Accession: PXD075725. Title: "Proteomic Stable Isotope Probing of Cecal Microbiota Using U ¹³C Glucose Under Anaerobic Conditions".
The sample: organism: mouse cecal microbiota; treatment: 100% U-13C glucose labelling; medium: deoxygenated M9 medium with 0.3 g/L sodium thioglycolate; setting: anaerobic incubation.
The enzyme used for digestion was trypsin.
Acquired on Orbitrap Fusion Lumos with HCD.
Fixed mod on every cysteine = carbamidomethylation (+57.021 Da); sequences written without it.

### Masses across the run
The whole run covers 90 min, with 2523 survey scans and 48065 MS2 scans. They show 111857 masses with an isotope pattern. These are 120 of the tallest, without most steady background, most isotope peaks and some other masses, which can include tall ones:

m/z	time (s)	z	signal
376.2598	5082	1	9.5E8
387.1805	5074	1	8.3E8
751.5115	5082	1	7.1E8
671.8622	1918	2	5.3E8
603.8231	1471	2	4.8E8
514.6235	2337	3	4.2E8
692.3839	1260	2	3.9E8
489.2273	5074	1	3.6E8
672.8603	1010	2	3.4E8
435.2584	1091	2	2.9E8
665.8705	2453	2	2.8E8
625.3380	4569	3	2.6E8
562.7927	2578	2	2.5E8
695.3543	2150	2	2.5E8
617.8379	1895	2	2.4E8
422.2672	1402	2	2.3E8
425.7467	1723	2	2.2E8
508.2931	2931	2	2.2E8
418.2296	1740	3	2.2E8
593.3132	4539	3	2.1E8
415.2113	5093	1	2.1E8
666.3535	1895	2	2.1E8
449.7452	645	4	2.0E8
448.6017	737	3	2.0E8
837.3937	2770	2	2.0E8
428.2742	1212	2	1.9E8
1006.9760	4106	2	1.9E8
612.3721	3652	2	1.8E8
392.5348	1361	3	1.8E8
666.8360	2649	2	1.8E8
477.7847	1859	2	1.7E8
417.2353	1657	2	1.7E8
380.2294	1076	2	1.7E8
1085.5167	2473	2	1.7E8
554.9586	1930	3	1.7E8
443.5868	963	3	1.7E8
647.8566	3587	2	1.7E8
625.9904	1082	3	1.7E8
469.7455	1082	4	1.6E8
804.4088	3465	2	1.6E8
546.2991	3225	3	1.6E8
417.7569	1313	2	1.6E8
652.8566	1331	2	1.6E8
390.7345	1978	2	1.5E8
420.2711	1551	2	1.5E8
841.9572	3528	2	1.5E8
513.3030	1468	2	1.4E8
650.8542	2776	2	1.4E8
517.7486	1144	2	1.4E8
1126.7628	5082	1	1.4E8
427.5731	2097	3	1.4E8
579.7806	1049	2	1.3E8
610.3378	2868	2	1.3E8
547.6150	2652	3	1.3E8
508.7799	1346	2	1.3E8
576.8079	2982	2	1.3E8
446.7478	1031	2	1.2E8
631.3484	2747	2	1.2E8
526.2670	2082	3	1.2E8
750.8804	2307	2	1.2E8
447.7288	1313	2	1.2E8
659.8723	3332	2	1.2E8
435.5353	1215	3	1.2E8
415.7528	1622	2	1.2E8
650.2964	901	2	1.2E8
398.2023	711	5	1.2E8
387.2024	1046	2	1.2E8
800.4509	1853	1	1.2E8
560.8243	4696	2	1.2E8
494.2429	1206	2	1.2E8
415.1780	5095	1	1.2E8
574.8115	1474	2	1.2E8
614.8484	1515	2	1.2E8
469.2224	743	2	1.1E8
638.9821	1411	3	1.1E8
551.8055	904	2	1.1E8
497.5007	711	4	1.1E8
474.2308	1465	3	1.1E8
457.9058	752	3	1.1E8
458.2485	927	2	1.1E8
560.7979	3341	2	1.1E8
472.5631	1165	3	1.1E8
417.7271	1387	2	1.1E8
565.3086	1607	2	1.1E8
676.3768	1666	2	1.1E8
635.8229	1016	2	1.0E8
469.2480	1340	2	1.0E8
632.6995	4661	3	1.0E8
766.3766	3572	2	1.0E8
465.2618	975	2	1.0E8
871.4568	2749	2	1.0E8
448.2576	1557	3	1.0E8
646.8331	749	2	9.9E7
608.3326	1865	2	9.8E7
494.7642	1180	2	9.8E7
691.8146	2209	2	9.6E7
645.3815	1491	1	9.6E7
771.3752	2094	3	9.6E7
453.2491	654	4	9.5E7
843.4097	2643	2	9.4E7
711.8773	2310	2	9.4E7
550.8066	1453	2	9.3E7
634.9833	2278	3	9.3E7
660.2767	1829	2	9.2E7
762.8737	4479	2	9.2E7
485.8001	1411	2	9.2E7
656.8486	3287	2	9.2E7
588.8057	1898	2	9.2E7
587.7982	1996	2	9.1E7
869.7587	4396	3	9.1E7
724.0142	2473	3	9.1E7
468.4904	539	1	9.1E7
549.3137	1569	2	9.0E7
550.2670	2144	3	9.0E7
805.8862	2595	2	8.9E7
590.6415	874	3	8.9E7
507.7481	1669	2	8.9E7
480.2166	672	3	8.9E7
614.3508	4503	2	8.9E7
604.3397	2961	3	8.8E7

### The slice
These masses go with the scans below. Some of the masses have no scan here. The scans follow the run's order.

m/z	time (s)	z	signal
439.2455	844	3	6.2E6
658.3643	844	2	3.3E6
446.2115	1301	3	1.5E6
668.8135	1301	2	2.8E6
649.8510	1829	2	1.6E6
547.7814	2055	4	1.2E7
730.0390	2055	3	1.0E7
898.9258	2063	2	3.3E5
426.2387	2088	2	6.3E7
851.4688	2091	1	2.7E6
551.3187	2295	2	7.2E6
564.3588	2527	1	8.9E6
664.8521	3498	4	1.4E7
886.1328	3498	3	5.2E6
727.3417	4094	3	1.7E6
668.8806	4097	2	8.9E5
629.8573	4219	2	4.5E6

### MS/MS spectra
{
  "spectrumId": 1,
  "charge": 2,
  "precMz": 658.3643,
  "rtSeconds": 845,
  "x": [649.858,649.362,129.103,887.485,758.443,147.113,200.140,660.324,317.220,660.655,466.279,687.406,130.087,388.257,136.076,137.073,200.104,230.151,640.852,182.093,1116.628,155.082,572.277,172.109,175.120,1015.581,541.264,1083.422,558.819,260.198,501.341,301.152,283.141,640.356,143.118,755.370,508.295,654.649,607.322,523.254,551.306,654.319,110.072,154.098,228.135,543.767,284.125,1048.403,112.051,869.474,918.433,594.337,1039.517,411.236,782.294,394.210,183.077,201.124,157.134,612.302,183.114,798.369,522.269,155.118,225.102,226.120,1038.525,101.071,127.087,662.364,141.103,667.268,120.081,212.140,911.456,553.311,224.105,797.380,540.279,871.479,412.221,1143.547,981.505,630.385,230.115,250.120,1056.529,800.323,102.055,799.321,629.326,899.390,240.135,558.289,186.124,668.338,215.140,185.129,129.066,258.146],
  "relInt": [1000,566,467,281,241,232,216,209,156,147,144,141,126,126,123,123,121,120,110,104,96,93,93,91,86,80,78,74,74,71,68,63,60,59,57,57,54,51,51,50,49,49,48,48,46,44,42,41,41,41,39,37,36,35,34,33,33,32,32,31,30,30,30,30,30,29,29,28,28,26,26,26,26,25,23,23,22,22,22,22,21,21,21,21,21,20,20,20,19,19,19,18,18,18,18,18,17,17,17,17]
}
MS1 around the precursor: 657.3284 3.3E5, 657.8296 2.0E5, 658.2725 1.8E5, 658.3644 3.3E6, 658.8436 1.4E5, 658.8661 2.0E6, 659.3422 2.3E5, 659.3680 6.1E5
Interpretation: QATKEAGEIAGLK
Confidence in the match: confident, 99%
Runners-up: none close
Assignments:
  649.86 prec-NH3++
  649.36 prec-H2O++
  129.10 y1-H2O
  887.49 y9
  758.44 y8
  147.11 y1
  317.22 y3
  687.41 y7
  130.09 y1-NH3
  388.26 y4
  200.10 b2
  230.15 internal TK
  182.09 b2-H2O
  1116.63 y11
  172.11 a2
  1015.58 y10
  541.26 b5-NH3
  558.82 y11++
  260.20 y2
  501.34 y5
  301.15 b3
  283.14 b3-H2O
  508.30 y10++
  284.13 b3-NH3
  869.47 y9-H2O
  594.34 y12++
  1039.52 b11-NH3
  411.24 b4-H2O
  183.08 b2-NH3
  157.13 internal IA-CO
  612.30 b6-NH3
  798.37 b8-NH3
  1038.53 b11-H2O
  101.07 a1
  212.14 internal TK-H2O
  911.46 b9-NH3
  797.38 b8-H2O
  540.28 b5-H2O
  412.22 b4-NH3
  981.51 b10-H2O
  630.39 y6
  1056.53 b11
  102.06 imm. E
  629.33 b6
  240.14 internal KE-H2O
  558.29 b5
  668.34 b7-H2O
  185.13 internal IA
  129.07 internal AG
  258.15 internal KE

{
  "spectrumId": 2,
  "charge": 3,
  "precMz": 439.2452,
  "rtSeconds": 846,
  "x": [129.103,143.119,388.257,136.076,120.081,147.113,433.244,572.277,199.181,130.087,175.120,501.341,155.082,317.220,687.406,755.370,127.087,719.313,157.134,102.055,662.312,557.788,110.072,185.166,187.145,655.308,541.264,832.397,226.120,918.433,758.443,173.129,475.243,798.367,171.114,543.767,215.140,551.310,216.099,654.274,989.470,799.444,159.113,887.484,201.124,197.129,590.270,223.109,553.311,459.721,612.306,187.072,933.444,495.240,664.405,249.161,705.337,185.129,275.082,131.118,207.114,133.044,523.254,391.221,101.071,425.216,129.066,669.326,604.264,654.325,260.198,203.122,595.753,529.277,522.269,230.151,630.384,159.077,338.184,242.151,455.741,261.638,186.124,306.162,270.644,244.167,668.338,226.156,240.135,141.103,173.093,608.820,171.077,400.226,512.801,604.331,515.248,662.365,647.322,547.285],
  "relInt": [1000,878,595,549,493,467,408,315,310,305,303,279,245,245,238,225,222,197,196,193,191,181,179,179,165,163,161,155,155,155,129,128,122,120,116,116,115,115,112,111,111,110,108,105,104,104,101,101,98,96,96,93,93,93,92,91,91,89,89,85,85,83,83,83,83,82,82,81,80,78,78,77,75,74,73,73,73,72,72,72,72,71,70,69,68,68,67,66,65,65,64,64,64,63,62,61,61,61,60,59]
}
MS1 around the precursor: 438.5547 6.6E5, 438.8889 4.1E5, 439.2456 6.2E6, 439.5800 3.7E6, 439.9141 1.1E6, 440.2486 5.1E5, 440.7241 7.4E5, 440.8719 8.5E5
The same neutral mass as scan 1, at another charge and at about the same time. Recurring here: that scan's y2, y3, y4, y5, y6, y7, y8 and y9.
Interpretation: QATKEAGEIAGLK
Confidence in the match: confident, 99%
Runners-up: none close
Assignments:
  129.10 y1-H2O
  388.26 y4
  147.11 y1
  433.24 prec-H2O+++
  130.09 y1-NH3
  501.34 y5
  317.22 y3
  687.41 y7
  102.06 imm. E
  541.26 b5-NH3
  758.44 y8
  798.37 b8-NH3
  159.11 y3++
  887.48 y9
  612.31 b6-NH3
  101.07 a1
  669.33 b7-NH3
  260.20 y2
  630.38 y6
  242.15 internal IAG
  455.74 b9-H2O++
  306.16 b6-H2O++
  270.64 b5-H2O++
  668.34 b7-H2O

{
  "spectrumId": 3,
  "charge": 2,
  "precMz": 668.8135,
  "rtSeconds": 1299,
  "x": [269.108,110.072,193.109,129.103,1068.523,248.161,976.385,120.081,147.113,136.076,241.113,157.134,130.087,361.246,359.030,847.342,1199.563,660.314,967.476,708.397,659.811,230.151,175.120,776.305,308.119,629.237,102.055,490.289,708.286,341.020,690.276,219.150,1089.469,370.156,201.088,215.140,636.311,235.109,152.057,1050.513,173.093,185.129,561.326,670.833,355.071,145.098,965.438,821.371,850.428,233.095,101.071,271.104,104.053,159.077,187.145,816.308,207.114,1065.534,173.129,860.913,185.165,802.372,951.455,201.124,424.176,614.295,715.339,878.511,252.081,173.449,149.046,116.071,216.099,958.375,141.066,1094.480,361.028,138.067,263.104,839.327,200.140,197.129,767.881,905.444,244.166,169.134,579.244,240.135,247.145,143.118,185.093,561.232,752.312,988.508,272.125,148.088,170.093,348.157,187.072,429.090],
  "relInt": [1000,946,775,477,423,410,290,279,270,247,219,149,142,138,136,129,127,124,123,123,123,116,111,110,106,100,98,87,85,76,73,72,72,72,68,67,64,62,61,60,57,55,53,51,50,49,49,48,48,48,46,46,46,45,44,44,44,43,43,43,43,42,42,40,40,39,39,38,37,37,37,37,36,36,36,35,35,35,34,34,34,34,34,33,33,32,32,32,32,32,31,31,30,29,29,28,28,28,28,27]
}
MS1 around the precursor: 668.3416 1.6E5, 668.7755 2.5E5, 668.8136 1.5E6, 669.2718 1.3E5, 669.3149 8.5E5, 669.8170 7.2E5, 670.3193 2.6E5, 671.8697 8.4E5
Interpretation: HMTGSDFAEITK
Confidence in the match: confident, 99%
Runners-up: none close
Assignments:
  269.11 b2
  110.07 imm. H
  129.10 y1-H2O
  1068.52 y10
  248.16 y2
  976.39 b9
  120.08 imm. F
  147.11 y1
  241.11 a2
  130.09 y1-NH3
  361.25 y3
  847.34 b8
  1199.56 y11
  660.31 prec-H2O++ isotope
  967.48 y9
  708.40 y6
  659.81 prec-H2O++
  230.15 y2-H2O
  776.31 b7
  629.24 b6
  102.06 imm. E
  490.29 y4
  1089.47 b10
  370.16 b3
  201.09 internal AE
  215.14 internal IT
  235.11 internal DF-CO
  1050.51 y10-H2O
  173.09 internal AE-CO
  561.33 y5
  233.10 internal MT
  104.05 imm. M
  159.08 internal TG
  187.15 internal IT-CO
  424.18 b8++
  958.38 b9-H2O
  141.07 internal TG-H2O
  263.10 internal DF
  197.13 internal IT-H2O
  348.16 internal FAE

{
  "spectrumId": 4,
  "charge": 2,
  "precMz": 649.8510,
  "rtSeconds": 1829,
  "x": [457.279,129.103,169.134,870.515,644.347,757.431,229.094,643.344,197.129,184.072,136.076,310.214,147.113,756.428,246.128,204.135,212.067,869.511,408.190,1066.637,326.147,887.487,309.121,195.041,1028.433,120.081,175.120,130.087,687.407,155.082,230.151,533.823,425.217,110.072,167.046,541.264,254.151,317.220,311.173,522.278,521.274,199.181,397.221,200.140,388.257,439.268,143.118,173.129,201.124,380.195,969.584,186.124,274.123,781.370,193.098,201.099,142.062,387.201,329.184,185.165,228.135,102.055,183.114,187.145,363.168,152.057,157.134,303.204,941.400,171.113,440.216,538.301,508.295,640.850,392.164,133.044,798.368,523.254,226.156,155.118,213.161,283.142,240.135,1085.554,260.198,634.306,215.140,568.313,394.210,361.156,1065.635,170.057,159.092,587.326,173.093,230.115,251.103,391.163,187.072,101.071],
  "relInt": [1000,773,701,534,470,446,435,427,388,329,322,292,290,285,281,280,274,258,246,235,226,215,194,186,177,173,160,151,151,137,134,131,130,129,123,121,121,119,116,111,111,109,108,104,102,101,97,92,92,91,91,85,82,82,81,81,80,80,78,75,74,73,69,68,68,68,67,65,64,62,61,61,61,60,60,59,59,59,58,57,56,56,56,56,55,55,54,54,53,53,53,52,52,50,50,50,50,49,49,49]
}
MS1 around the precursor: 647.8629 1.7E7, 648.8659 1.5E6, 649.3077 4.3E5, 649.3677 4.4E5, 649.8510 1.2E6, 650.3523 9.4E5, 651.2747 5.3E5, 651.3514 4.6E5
Relative to scan 2, this peptide measures about 17.03 Da lighter. The peaks in common include that scan's y1, y2, y3, y4, y7 and y9.
Interpretation: [-17.0265]-QATKEAGEIAGLK
Confidence in the match: probable, 90%
Runners-up: none close
Assignments:
  129.10 y1-H2O
  147.11 y1
  887.49 y9
  130.09 y1-NH3
  687.41 y7
  155.08 a2
  541.26 b5
  317.22 y3
  388.26 y4
  102.06 imm. E
  508.30 y10++
  640.85 prec-H2O++
  798.37 b8
  523.25 b5-H2O
  260.20 y2
  394.21 b4-H2O
  101.07 imm. Q

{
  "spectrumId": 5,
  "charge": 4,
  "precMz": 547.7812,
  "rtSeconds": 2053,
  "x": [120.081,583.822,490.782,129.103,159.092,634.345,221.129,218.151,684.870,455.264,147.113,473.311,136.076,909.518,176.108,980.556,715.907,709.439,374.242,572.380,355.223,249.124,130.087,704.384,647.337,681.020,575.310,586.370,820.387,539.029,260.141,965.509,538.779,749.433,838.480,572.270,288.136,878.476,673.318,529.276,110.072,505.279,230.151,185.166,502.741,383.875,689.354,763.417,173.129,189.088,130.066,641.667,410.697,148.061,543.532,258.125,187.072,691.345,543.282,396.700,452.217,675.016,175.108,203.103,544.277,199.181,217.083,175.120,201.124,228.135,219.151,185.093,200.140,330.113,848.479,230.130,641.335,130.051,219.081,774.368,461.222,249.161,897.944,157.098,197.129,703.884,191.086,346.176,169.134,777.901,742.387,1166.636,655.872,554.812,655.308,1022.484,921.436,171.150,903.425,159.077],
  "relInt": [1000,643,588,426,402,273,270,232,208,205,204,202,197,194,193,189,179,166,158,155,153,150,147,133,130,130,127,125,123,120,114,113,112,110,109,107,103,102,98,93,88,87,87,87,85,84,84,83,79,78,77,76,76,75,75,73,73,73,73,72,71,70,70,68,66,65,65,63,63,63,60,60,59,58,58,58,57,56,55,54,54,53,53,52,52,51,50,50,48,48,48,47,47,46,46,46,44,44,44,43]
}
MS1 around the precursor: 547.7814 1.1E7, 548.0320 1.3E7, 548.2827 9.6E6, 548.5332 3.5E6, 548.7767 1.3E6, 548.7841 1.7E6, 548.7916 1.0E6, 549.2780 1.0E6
Interpretation: FTKQEGETTWAAEHVVGVAK
Confidence in the match: confident, 99%
Runners-up: none close
Assignments:
  120.08 imm. F
  583.82 y11++
  490.78 y10++
  129.10 y1-H2O
  159.09 imm. W
  634.35 y12++
  221.13 a2
  218.15 y2
  684.87 y13++
  455.26 y9++
  147.11 y1
  473.31 y5
  909.52 y9
  980.56 y10
  709.44 y7
  374.24 y4
  572.38 y6
  355.22 y7++
  249.12 b2
  130.09 y1-NH3
  647.34 y18+++
  681.02 y19+++
  575.31 y11-NH3++
  820.39 b7
  260.14 internal TW-CO
  838.48 y8
  288.14 internal TW
  110.07 imm. H
  505.28 b4
  230.15 internal TK
  502.74 b9-H2O++
  410.70 b7++
  543.53 prec-NH3++++
  258.13 internal WA
  187.07 internal EG
  691.35 b6
  543.28 prec-H2O++++
  452.22 b8-H2O++
  175.11 internal TT-CO
  203.10 internal TT
  201.12 y2-NH3
  228.14 internal GVA
  185.09 internal TT-H2O
  200.14 y2-H2O
  230.13 internal WA-CO
  461.22 b8++
  897.94 y17-NH3++
  157.10 internal VG
  346.18 b6++
  777.90 y15++
  1166.64 y11
  1022.48 b9
  921.44 b8
  903.43 b8-H2O
  159.08 internal EG-CO

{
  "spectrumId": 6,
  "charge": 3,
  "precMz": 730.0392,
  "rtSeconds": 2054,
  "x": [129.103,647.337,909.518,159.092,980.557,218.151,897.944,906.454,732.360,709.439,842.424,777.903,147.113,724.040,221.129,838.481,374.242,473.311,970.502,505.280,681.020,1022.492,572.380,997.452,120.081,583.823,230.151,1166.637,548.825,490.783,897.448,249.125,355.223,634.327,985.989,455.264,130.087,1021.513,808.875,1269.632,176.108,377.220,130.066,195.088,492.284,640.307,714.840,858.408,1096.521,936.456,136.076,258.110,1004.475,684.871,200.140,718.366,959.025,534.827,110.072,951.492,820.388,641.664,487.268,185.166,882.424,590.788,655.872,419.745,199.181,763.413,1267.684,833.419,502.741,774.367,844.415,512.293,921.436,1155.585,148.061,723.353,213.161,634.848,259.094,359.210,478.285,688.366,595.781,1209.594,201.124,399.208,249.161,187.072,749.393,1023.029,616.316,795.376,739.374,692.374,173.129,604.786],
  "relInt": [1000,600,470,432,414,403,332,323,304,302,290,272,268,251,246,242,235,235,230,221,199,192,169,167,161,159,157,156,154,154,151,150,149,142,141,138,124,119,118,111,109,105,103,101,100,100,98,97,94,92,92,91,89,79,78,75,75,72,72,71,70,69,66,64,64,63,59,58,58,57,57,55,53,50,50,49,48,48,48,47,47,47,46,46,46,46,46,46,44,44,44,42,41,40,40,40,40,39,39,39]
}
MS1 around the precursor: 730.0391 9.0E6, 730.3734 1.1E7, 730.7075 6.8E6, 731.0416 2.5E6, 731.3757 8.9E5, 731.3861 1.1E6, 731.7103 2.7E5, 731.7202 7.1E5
Same neutral mass as scan 5, in a different charge state and at about the same time. Recurring here: scan 5's y10, y10++, y11, y11++, y13++, y15++, y18+++ and y19+++.
Interpretation: FTKQEGETTWAAEHVVGVAK
Confidence in the match: confident, 99%
Runners-up: none close
Assignments:
  129.10 y1-H2O
  647.34 y18+++
  909.52 y9
  159.09 imm. W
  980.56 y10
  218.15 y2
  897.94 y17-NH3++
  906.45 y17++
  709.44 y7
  842.42 y16++
  777.90 y15++
  147.11 y1
  724.04 prec-H2O+++
  221.13 a2
  838.48 y8
  374.24 y4
  473.31 y5
  970.50 y18++
  505.28 b4
  681.02 y19+++
  1022.49 b9
  572.38 y6
  120.08 imm. F
  583.82 y11++
  230.15 internal TK
  1166.64 y11
  490.78 y10++
  897.45 y17-H2O++
  249.13 b2
  355.22 y7++
  634.33 b5
  985.99 b18++
  455.26 y9++
  130.09 y1-NH3
  1021.51 b19++
  808.88 b14++
  377.22 b3
  640.31 b11++
  858.41 b15++
  936.46 b17++
  258.11 internal QE
  1004.48 b9-H2O
  684.87 y13++
  200.14 y2-H2O
  110.07 imm. H
  820.39 b7
  487.27 b4-H2O
  419.75 y8++
  1267.68 y12
  833.42 y16-H2O++
  502.74 b9-H2O++
  921.44 b8
  359.21 b3-H2O
  595.78 b10-H2O++
  201.12 y2-NH3
  187.07 internal EG
  749.39 y14++
  616.32 b5-H2O
  604.79 b10++

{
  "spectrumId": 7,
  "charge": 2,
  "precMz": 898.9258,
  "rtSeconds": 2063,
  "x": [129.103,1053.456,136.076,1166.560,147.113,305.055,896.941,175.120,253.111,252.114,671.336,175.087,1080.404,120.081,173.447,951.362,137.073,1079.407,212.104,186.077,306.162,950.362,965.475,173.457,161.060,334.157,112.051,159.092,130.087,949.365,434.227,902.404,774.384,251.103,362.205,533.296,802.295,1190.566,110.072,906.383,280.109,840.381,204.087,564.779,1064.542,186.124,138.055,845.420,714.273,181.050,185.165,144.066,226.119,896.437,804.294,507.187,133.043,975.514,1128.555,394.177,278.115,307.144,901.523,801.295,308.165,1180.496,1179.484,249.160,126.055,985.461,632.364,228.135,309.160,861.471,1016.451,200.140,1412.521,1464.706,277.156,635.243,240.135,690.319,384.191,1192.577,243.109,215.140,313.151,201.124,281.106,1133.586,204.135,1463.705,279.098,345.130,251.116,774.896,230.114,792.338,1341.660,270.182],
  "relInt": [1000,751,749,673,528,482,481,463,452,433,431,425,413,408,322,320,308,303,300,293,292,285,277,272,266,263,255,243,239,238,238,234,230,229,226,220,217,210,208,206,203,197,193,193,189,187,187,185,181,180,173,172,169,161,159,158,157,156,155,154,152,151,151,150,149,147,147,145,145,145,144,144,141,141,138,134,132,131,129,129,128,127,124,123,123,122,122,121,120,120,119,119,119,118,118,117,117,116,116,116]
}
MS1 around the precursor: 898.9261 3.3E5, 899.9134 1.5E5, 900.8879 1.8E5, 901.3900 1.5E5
Interpretation: FWSENGTNGTAVVTADK
Confidence in the match: probable, 90%
Runners-up: none close
Assignments:
  129.10 y1-H2O
  147.11 y1
  120.08 imm. F
  306.16 a2
  334.16 b2
  159.09 imm. W
  130.09 y1-NH3
  434.23 y4
  533.30 y5
  975.51 y10
  632.36 y6
  861.47 y9
  1464.71 y15 isotope
  1133.59 y12
  1463.71 y15

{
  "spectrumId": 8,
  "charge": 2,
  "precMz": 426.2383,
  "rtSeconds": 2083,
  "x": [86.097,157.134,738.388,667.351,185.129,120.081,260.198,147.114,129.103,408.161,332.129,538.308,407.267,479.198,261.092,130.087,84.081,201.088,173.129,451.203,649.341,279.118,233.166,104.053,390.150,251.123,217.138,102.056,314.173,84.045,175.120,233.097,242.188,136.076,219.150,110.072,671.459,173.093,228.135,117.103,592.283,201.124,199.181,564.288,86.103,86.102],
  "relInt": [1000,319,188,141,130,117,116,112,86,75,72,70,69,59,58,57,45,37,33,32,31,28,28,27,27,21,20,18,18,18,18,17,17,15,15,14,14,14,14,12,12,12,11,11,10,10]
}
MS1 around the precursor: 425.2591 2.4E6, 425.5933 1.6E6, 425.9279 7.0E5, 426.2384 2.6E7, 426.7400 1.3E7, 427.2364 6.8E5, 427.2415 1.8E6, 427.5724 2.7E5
Interpretation: LAEMFIK
Confidence in the match: confident, 99%
Runners-up: none close
Assignments:
  86.10 imm. L/I
  157.13 a2
  738.39 y6
  667.35 y5
  185.13 b2
  120.08 imm. F
  260.20 y2
  147.11 y1
  129.10 y1-H2O
  408.16 internal EMF
  332.13 internal AEM
  538.31 y4
  407.27 y3
  479.20 internal AEMF
  261.09 internal EM
  130.09 y1-NH3
  84.08 imm. K-NH3
  201.09 internal AE
  649.34 y5-H2O
  279.12 internal MF
  104.05 imm. M
  390.15 internal EMF-H2O
  251.12 internal MF-CO
  102.06 imm. E
  314.17 b3
  84.05 imm. E-H2O
  233.10 internal EM-CO
  242.19 y2-H2O
  173.09 internal AE-CO
  592.28 b5
  564.29 a5

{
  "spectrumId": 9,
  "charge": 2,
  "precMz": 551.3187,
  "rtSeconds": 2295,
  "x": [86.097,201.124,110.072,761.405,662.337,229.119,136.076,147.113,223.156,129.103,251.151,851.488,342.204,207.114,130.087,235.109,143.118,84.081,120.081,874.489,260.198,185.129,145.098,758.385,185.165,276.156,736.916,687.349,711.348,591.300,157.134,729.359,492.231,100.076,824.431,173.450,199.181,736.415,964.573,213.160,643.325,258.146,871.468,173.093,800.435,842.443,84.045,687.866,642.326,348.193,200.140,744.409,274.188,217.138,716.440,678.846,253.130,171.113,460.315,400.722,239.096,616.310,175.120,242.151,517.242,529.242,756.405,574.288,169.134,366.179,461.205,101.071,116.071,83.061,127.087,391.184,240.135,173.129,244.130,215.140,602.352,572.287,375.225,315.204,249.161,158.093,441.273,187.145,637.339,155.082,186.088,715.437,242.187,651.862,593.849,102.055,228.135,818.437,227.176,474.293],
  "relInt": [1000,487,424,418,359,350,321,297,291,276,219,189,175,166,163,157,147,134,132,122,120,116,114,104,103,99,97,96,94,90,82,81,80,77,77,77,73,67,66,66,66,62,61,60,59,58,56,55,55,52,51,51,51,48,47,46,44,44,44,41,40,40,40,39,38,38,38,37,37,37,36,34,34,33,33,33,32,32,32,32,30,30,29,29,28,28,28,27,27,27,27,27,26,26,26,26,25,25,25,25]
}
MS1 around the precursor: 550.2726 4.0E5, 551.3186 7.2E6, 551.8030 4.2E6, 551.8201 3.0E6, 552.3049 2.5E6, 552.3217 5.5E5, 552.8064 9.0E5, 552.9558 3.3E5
Interpretation: HIDYISIIK
Confidence in the match: confident, 99%
Runners-up: none close
Assignments:
  86.10 imm. L/I
  110.07 imm. H
  136.08 imm. Y
  147.11 y1
  223.16 a2
  129.10 y1-H2O
  251.15 b2
  851.49 y7
  130.09 y1-NH3
  84.08 imm. K-NH3
  260.20 y2
  711.35 b6-H2O
  729.36 b6
  824.43 b7-H2O
  964.57 y8
  842.44 b7
  642.33 b5
  460.32 y4
  529.24 b4
  366.18 b3
  242.19 y2-H2O
Another precursor seems to contribute: DLIVAVTDEK, charge 2, m/z 551.80; its peaks: b2 229.12, y2 276.16, b3 342.20, y3 391.18, b4 441.27, y4 492.23, y5 591.30, y6 662.34, y7 761.41, y8 874.49

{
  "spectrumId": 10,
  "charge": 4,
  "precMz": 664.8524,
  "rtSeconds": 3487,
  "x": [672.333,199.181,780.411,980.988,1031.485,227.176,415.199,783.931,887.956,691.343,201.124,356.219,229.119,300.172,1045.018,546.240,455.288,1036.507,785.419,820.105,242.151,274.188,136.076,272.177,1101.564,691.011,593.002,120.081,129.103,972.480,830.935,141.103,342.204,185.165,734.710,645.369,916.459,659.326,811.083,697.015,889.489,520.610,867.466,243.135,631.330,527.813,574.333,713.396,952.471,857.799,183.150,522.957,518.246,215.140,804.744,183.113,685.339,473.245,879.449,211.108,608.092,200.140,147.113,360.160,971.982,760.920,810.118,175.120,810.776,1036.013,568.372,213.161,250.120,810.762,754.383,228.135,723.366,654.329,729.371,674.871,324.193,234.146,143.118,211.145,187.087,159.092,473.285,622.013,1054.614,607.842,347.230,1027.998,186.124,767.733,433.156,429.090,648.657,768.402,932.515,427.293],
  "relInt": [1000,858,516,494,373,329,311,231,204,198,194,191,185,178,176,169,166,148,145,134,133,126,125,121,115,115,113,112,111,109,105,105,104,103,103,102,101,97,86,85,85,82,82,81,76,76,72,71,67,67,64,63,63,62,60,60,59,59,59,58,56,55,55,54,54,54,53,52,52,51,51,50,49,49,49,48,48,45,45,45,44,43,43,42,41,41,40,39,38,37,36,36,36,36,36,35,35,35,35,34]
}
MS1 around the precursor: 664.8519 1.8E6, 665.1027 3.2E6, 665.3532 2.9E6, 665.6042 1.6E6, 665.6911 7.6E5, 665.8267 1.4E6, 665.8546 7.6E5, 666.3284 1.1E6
Interpretation: LIEVIQGENTPDEMRDKIVEISK
Confidence in the match: confident, 99%
Runners-up: none close
Assignments:
  199.18 a2
  780.41 y13++
  980.99 y17++
  227.18 b2
  887.96 y15++
  356.22 b3
  1045.02 y18++
  455.29 b4
  1036.51 y18-NH3++
  1101.56 y19++
  129.10 y1-H2O
  972.48 y17-NH3++
  830.94 y14++
  342.20 internal IEV
  734.71 y19+++
  697.02 y18+++
  520.61 y13+++
  952.47 y16++
  879.45 y15-NH3++
  147.11 y1
  971.98 y17-H2O++
  1036.01 y18-H2O++
  568.37 b5
  723.37 y12-NH3++
  654.33 y17+++
  324.19 internal IEV-H2O
  234.15 y2
  347.23 y3
  767.73 y20+++
  427.29 a4

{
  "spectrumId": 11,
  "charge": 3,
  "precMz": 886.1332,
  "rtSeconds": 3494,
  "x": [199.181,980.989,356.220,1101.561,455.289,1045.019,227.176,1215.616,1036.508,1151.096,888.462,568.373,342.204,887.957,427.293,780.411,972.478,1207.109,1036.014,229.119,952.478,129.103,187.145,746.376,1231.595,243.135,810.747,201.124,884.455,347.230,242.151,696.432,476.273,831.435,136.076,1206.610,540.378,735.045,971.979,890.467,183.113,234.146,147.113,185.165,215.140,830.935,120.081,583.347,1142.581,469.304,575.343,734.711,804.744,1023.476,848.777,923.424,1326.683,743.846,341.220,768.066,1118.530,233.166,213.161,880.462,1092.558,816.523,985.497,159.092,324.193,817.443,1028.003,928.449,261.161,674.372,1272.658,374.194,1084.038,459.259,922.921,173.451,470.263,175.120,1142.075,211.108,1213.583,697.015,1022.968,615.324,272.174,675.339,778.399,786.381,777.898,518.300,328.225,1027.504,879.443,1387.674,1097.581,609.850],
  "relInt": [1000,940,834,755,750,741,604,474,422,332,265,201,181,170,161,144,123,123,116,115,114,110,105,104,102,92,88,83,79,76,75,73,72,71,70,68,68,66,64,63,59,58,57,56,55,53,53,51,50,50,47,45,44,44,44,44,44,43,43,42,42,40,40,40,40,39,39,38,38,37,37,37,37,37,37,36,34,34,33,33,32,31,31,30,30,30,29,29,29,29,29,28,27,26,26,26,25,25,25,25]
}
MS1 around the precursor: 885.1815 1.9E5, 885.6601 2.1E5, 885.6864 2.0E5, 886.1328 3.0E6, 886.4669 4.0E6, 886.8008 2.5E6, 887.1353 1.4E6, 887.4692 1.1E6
Same neutral mass as scan 10, in a different charge state and at about the same time. Shared peaks include that scan's y3, y13++, y14++, y15++, y16++, y17++, y18++ and y19++.
Interpretation: LIEVIQGENTPDEMRDKIVEISK
Confidence in the match: confident, 99%
Runners-up: none close
Assignments:
  199.18 a2
  980.99 y17++
  356.22 b3
  1101.56 y19++
  455.29 b4
  1045.02 y18++
  227.18 b2
  1215.62 y21++
  1036.51 y18-NH3++
  1151.10 y20++
  888.46 y15++ isotope
  568.37 b5
  342.20 internal IEV
  887.96 y15++
  427.29 a4
  780.41 y13++
  972.48 y17-NH3++
  1207.11 y21-NH3++
  1036.01 y18-H2O++
  229.12 internal EV
  952.48 y16++
  129.10 y1-H2O
  243.14 internal IE
  810.75 y21+++
  201.12 internal IS
  347.23 y3
  242.15 internal IQ
  696.43 b6
  476.27 y4
  831.44 y14++ isotope
  1206.61 y21-H2O++
  540.38 a5
  971.98 y17-H2O++
  183.11 internal IS-H2O
  234.15 y2
  147.11 y1
  185.17 internal VI-CO
  215.14 internal IE-CO
  830.94 y14++
  1142.58 y20-NH3++
  575.34 y5
  341.22 internal VIQ
  213.16 internal VI
  880.46 prec-NH3+++
  1092.56 y19-H2O++
  816.52 y7
  324.19 internal IEV-H2O
  674.37 y11++
  470.26 internal EVIQ
  211.11 internal EV-H2O
  328.23 a3
  879.44 y15-NH3++
  1097.58 b10
  609.85 y10++

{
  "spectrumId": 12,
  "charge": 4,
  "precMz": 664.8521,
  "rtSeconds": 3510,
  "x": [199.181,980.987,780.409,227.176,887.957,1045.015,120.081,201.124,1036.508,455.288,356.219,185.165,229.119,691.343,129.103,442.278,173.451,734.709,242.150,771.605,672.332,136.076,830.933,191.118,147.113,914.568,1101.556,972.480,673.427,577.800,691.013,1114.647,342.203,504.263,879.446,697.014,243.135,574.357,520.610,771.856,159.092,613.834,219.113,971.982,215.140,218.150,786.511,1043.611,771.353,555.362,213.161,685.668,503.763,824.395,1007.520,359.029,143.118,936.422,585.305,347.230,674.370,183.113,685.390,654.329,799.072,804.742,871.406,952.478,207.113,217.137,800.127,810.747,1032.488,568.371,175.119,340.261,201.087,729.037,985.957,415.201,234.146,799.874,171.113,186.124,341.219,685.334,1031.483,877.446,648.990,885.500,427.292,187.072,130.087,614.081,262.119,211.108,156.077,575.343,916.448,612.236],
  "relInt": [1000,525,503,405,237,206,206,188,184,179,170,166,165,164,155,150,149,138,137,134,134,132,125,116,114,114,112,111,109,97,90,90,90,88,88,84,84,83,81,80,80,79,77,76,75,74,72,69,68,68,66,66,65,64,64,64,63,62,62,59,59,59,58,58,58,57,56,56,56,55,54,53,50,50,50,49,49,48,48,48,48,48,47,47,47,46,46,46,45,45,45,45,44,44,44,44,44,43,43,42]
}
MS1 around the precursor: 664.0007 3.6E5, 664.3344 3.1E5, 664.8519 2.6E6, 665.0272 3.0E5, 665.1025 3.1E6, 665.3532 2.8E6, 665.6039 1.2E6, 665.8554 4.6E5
Same precursor as scan 10 and at about the same time. Recurring here: scan 10's y15++, y16++, y17++, y17+++, y18++, y18+++, y19++ and y19+++.
Interpretation: LIEVIQGENTPDEMRDKIVEISK
Confidence in the match: confident, 99%
Runners-up: none close
Assignments:
  199.18 a2
  980.99 y17++
  780.41 y13++
  227.18 b2
  887.96 y15++
  1045.02 y18++
  201.12 internal IS
  1036.51 y18-NH3++
  455.29 b4
  356.22 b3
  185.17 internal VI-CO
  229.12 internal EV
  129.10 y1-H2O
  734.71 y19+++
  242.15 internal IQ
  830.93 y14++
  147.11 y1
  1101.56 y19++
  972.48 y17-NH3++
  342.20 internal IEV
  879.45 y15-NH3++
  697.01 y18+++
  243.14 internal IE
  520.61 y13+++
  971.98 y17-H2O++
  215.14 internal IE-CO
  213.16 internal VI
  347.23 y3
  674.37 y11++
  183.11 internal IS-H2O
  654.33 y17+++
  952.48 y16++
  810.75 y21+++
  568.37 b5
  234.15 y2
  341.22 internal VIQ
  427.29 a4
  187.07 internal GE
  130.09 y1-NH3
  211.11 internal EV-H2O
  575.34 y5

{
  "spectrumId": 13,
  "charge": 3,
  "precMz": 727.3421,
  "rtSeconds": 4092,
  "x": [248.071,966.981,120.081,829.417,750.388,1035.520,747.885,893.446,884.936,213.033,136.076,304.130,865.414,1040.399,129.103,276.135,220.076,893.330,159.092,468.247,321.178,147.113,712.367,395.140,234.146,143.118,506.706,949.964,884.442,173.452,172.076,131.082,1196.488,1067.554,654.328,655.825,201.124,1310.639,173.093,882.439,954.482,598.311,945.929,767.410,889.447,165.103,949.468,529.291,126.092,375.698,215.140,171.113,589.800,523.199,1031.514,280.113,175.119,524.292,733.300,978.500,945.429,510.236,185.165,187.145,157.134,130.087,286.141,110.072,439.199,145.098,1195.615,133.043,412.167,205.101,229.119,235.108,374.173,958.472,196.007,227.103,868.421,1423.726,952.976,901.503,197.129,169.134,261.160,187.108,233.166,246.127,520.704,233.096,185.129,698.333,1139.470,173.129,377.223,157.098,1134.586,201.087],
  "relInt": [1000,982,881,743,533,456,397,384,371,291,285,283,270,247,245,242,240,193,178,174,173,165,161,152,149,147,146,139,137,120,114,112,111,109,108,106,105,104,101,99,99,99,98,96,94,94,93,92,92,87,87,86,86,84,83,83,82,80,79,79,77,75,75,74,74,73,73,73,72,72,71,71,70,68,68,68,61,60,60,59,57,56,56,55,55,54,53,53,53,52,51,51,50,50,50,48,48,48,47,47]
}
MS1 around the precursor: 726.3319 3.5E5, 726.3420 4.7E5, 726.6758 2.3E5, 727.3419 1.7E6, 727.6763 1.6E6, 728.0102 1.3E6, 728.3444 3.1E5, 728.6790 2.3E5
Interpretation: SCFQYALDQGKDLWFSSK
Confidence in the match: confident, 99%
Runners-up: none close
Assignments:
  248.07 b2
  966.98 y16++
  120.08 imm. F
  829.42 y14++
  750.39 y6-NH3
  747.89 y13++
  893.45 y15++
  884.94 y15-NH3++
  136.08 imm. Y
  865.41 y7-NH3
  129.10 y1-H2O
  276.14 internal FQ
  220.08 a2
  159.09 imm. W
  468.25 y4
  321.18 y3
  147.11 y1
  712.37 y12++
  395.14 b3
  234.15 y2
  884.44 y15-H2O++
  1067.55 y9
  654.33 y5
  655.83 y11++
  201.12 internal LD-CO
  1310.64 y11
  882.44 y7
  598.31 y10++
  767.41 y6
  375.70 y6-NH3++
  589.80 y10-NH3++
  523.20 b4
  510.24 internal FQYA
  157.13 internal AL-CO
  130.09 y1-NH3
  439.20 internal FQY
  1195.62 y10
  133.04 imm. C(cam)
  229.12 internal LD
  235.11 internal YA
  958.47 y16-NH3++
  1423.73 y12
  185.13 internal AL
  698.33 y17+++

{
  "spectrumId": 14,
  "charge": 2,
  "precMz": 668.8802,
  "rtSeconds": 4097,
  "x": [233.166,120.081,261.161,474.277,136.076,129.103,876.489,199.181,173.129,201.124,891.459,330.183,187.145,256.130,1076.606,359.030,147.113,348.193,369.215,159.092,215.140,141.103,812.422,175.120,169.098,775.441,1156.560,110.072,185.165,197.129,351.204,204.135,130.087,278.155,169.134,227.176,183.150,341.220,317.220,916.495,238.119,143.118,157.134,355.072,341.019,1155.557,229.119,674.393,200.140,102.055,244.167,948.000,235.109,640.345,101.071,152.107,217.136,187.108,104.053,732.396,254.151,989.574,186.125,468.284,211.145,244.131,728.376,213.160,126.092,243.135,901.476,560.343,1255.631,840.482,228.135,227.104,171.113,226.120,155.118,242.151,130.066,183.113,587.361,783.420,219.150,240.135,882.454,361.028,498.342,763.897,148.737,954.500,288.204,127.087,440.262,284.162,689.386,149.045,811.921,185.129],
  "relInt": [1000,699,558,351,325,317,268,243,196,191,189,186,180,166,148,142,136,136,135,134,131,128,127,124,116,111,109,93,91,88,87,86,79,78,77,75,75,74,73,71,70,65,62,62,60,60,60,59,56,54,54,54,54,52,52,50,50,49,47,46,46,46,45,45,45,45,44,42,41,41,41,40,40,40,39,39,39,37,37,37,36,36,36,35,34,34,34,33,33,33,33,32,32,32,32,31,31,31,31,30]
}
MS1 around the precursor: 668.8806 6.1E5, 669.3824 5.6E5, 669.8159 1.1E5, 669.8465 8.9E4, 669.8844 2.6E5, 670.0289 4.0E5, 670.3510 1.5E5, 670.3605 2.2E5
Interpretation: LFSITTSLPVMK
Confidence in the match: confident, 99%
Runners-up: none close
Assignments:
  233.17 a2
  120.08 imm. F
  261.16 b2
  474.28 y4
  129.10 y1-H2O
  876.49 y8
  330.18 b3-H2O
  1076.61 y10
  147.11 y1
  348.19 b3
  775.44 y7
  130.09 y1-NH3
  278.16 y2
  674.39 y6
  104.05 imm. M
  732.40 b7-H2O
  989.57 y9
  587.36 y5

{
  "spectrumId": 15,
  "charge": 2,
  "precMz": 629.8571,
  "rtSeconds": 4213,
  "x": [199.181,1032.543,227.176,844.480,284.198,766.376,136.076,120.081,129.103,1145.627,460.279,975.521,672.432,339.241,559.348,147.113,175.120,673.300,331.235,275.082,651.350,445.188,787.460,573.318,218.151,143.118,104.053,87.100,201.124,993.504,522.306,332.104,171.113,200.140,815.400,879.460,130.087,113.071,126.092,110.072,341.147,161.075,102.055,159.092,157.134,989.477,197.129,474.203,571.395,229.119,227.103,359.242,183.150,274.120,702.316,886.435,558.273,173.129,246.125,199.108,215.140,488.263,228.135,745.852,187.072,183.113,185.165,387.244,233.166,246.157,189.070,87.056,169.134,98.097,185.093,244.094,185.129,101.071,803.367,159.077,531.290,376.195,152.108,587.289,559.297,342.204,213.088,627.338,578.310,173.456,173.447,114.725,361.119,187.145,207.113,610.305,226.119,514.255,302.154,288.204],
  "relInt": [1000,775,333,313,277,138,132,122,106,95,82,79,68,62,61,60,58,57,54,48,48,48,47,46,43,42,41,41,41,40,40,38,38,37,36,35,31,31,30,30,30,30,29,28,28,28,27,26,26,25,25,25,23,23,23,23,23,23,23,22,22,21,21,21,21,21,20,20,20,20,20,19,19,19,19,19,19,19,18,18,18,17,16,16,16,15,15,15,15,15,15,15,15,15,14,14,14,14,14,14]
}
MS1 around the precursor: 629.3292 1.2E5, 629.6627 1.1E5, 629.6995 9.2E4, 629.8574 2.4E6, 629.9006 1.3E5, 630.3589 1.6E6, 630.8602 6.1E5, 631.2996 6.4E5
Interpretation: ILGMGDIVELAK
Confidence in the match: confident, 99%
Runners-up: none close
Assignments:
  199.18 a2
  1032.54 y10
  227.18 b2
  844.48 y8
  284.20 b3
  129.10 y1-H2O
  1145.63 y11
  460.28 y4
  975.52 y9
  672.43 y6
  559.35 y5
  147.11 y1
  331.24 y3
  787.46 y7
  573.32 y11++
  218.15 y2
  143.12 internal LG-CO
  104.05 imm. M
  201.12 y2-NH3
  171.11 internal LG
  200.14 y2-H2O
  130.09 y1-NH3
  161.08 internal GM-CO
  102.06 imm. E
  157.13 internal LA-CO
  229.12 internal DI
  488.26 y9++
  189.07 internal GM
  185.13 internal LA
  587.29 b6
  559.30 a6
  342.20 internal IVE
  361.12 internal GMGD
  302.15 internal LGM

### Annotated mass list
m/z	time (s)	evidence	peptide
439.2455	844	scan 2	QATKEAGEIAGLK
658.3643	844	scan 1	QATKEAGEIAGLK
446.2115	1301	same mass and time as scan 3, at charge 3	HMTGSDFAEITK
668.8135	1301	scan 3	HMTGSDFAEITK
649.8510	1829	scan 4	[-17.0265]-QATKEAGEIAGLK
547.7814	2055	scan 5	FTKQEGETTWAAEHVVGVAK
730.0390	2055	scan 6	FTKQEGETTWAAEHVVGVAK
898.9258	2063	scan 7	FWSENGTNGTAVVTADK
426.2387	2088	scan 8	LAEMFIK
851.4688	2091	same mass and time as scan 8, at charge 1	LAEMFIK
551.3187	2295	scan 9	HIDYISIIK
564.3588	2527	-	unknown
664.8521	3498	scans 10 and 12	LIEVIQGENTPDEMRDKIVEISK
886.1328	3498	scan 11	LIEVIQGENTPDEMRDKIVEISK
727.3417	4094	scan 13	SCFQYALDQGKDLWFSSK
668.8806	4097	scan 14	LFSITTSLPVMK
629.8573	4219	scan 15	ILGMGDIVELAK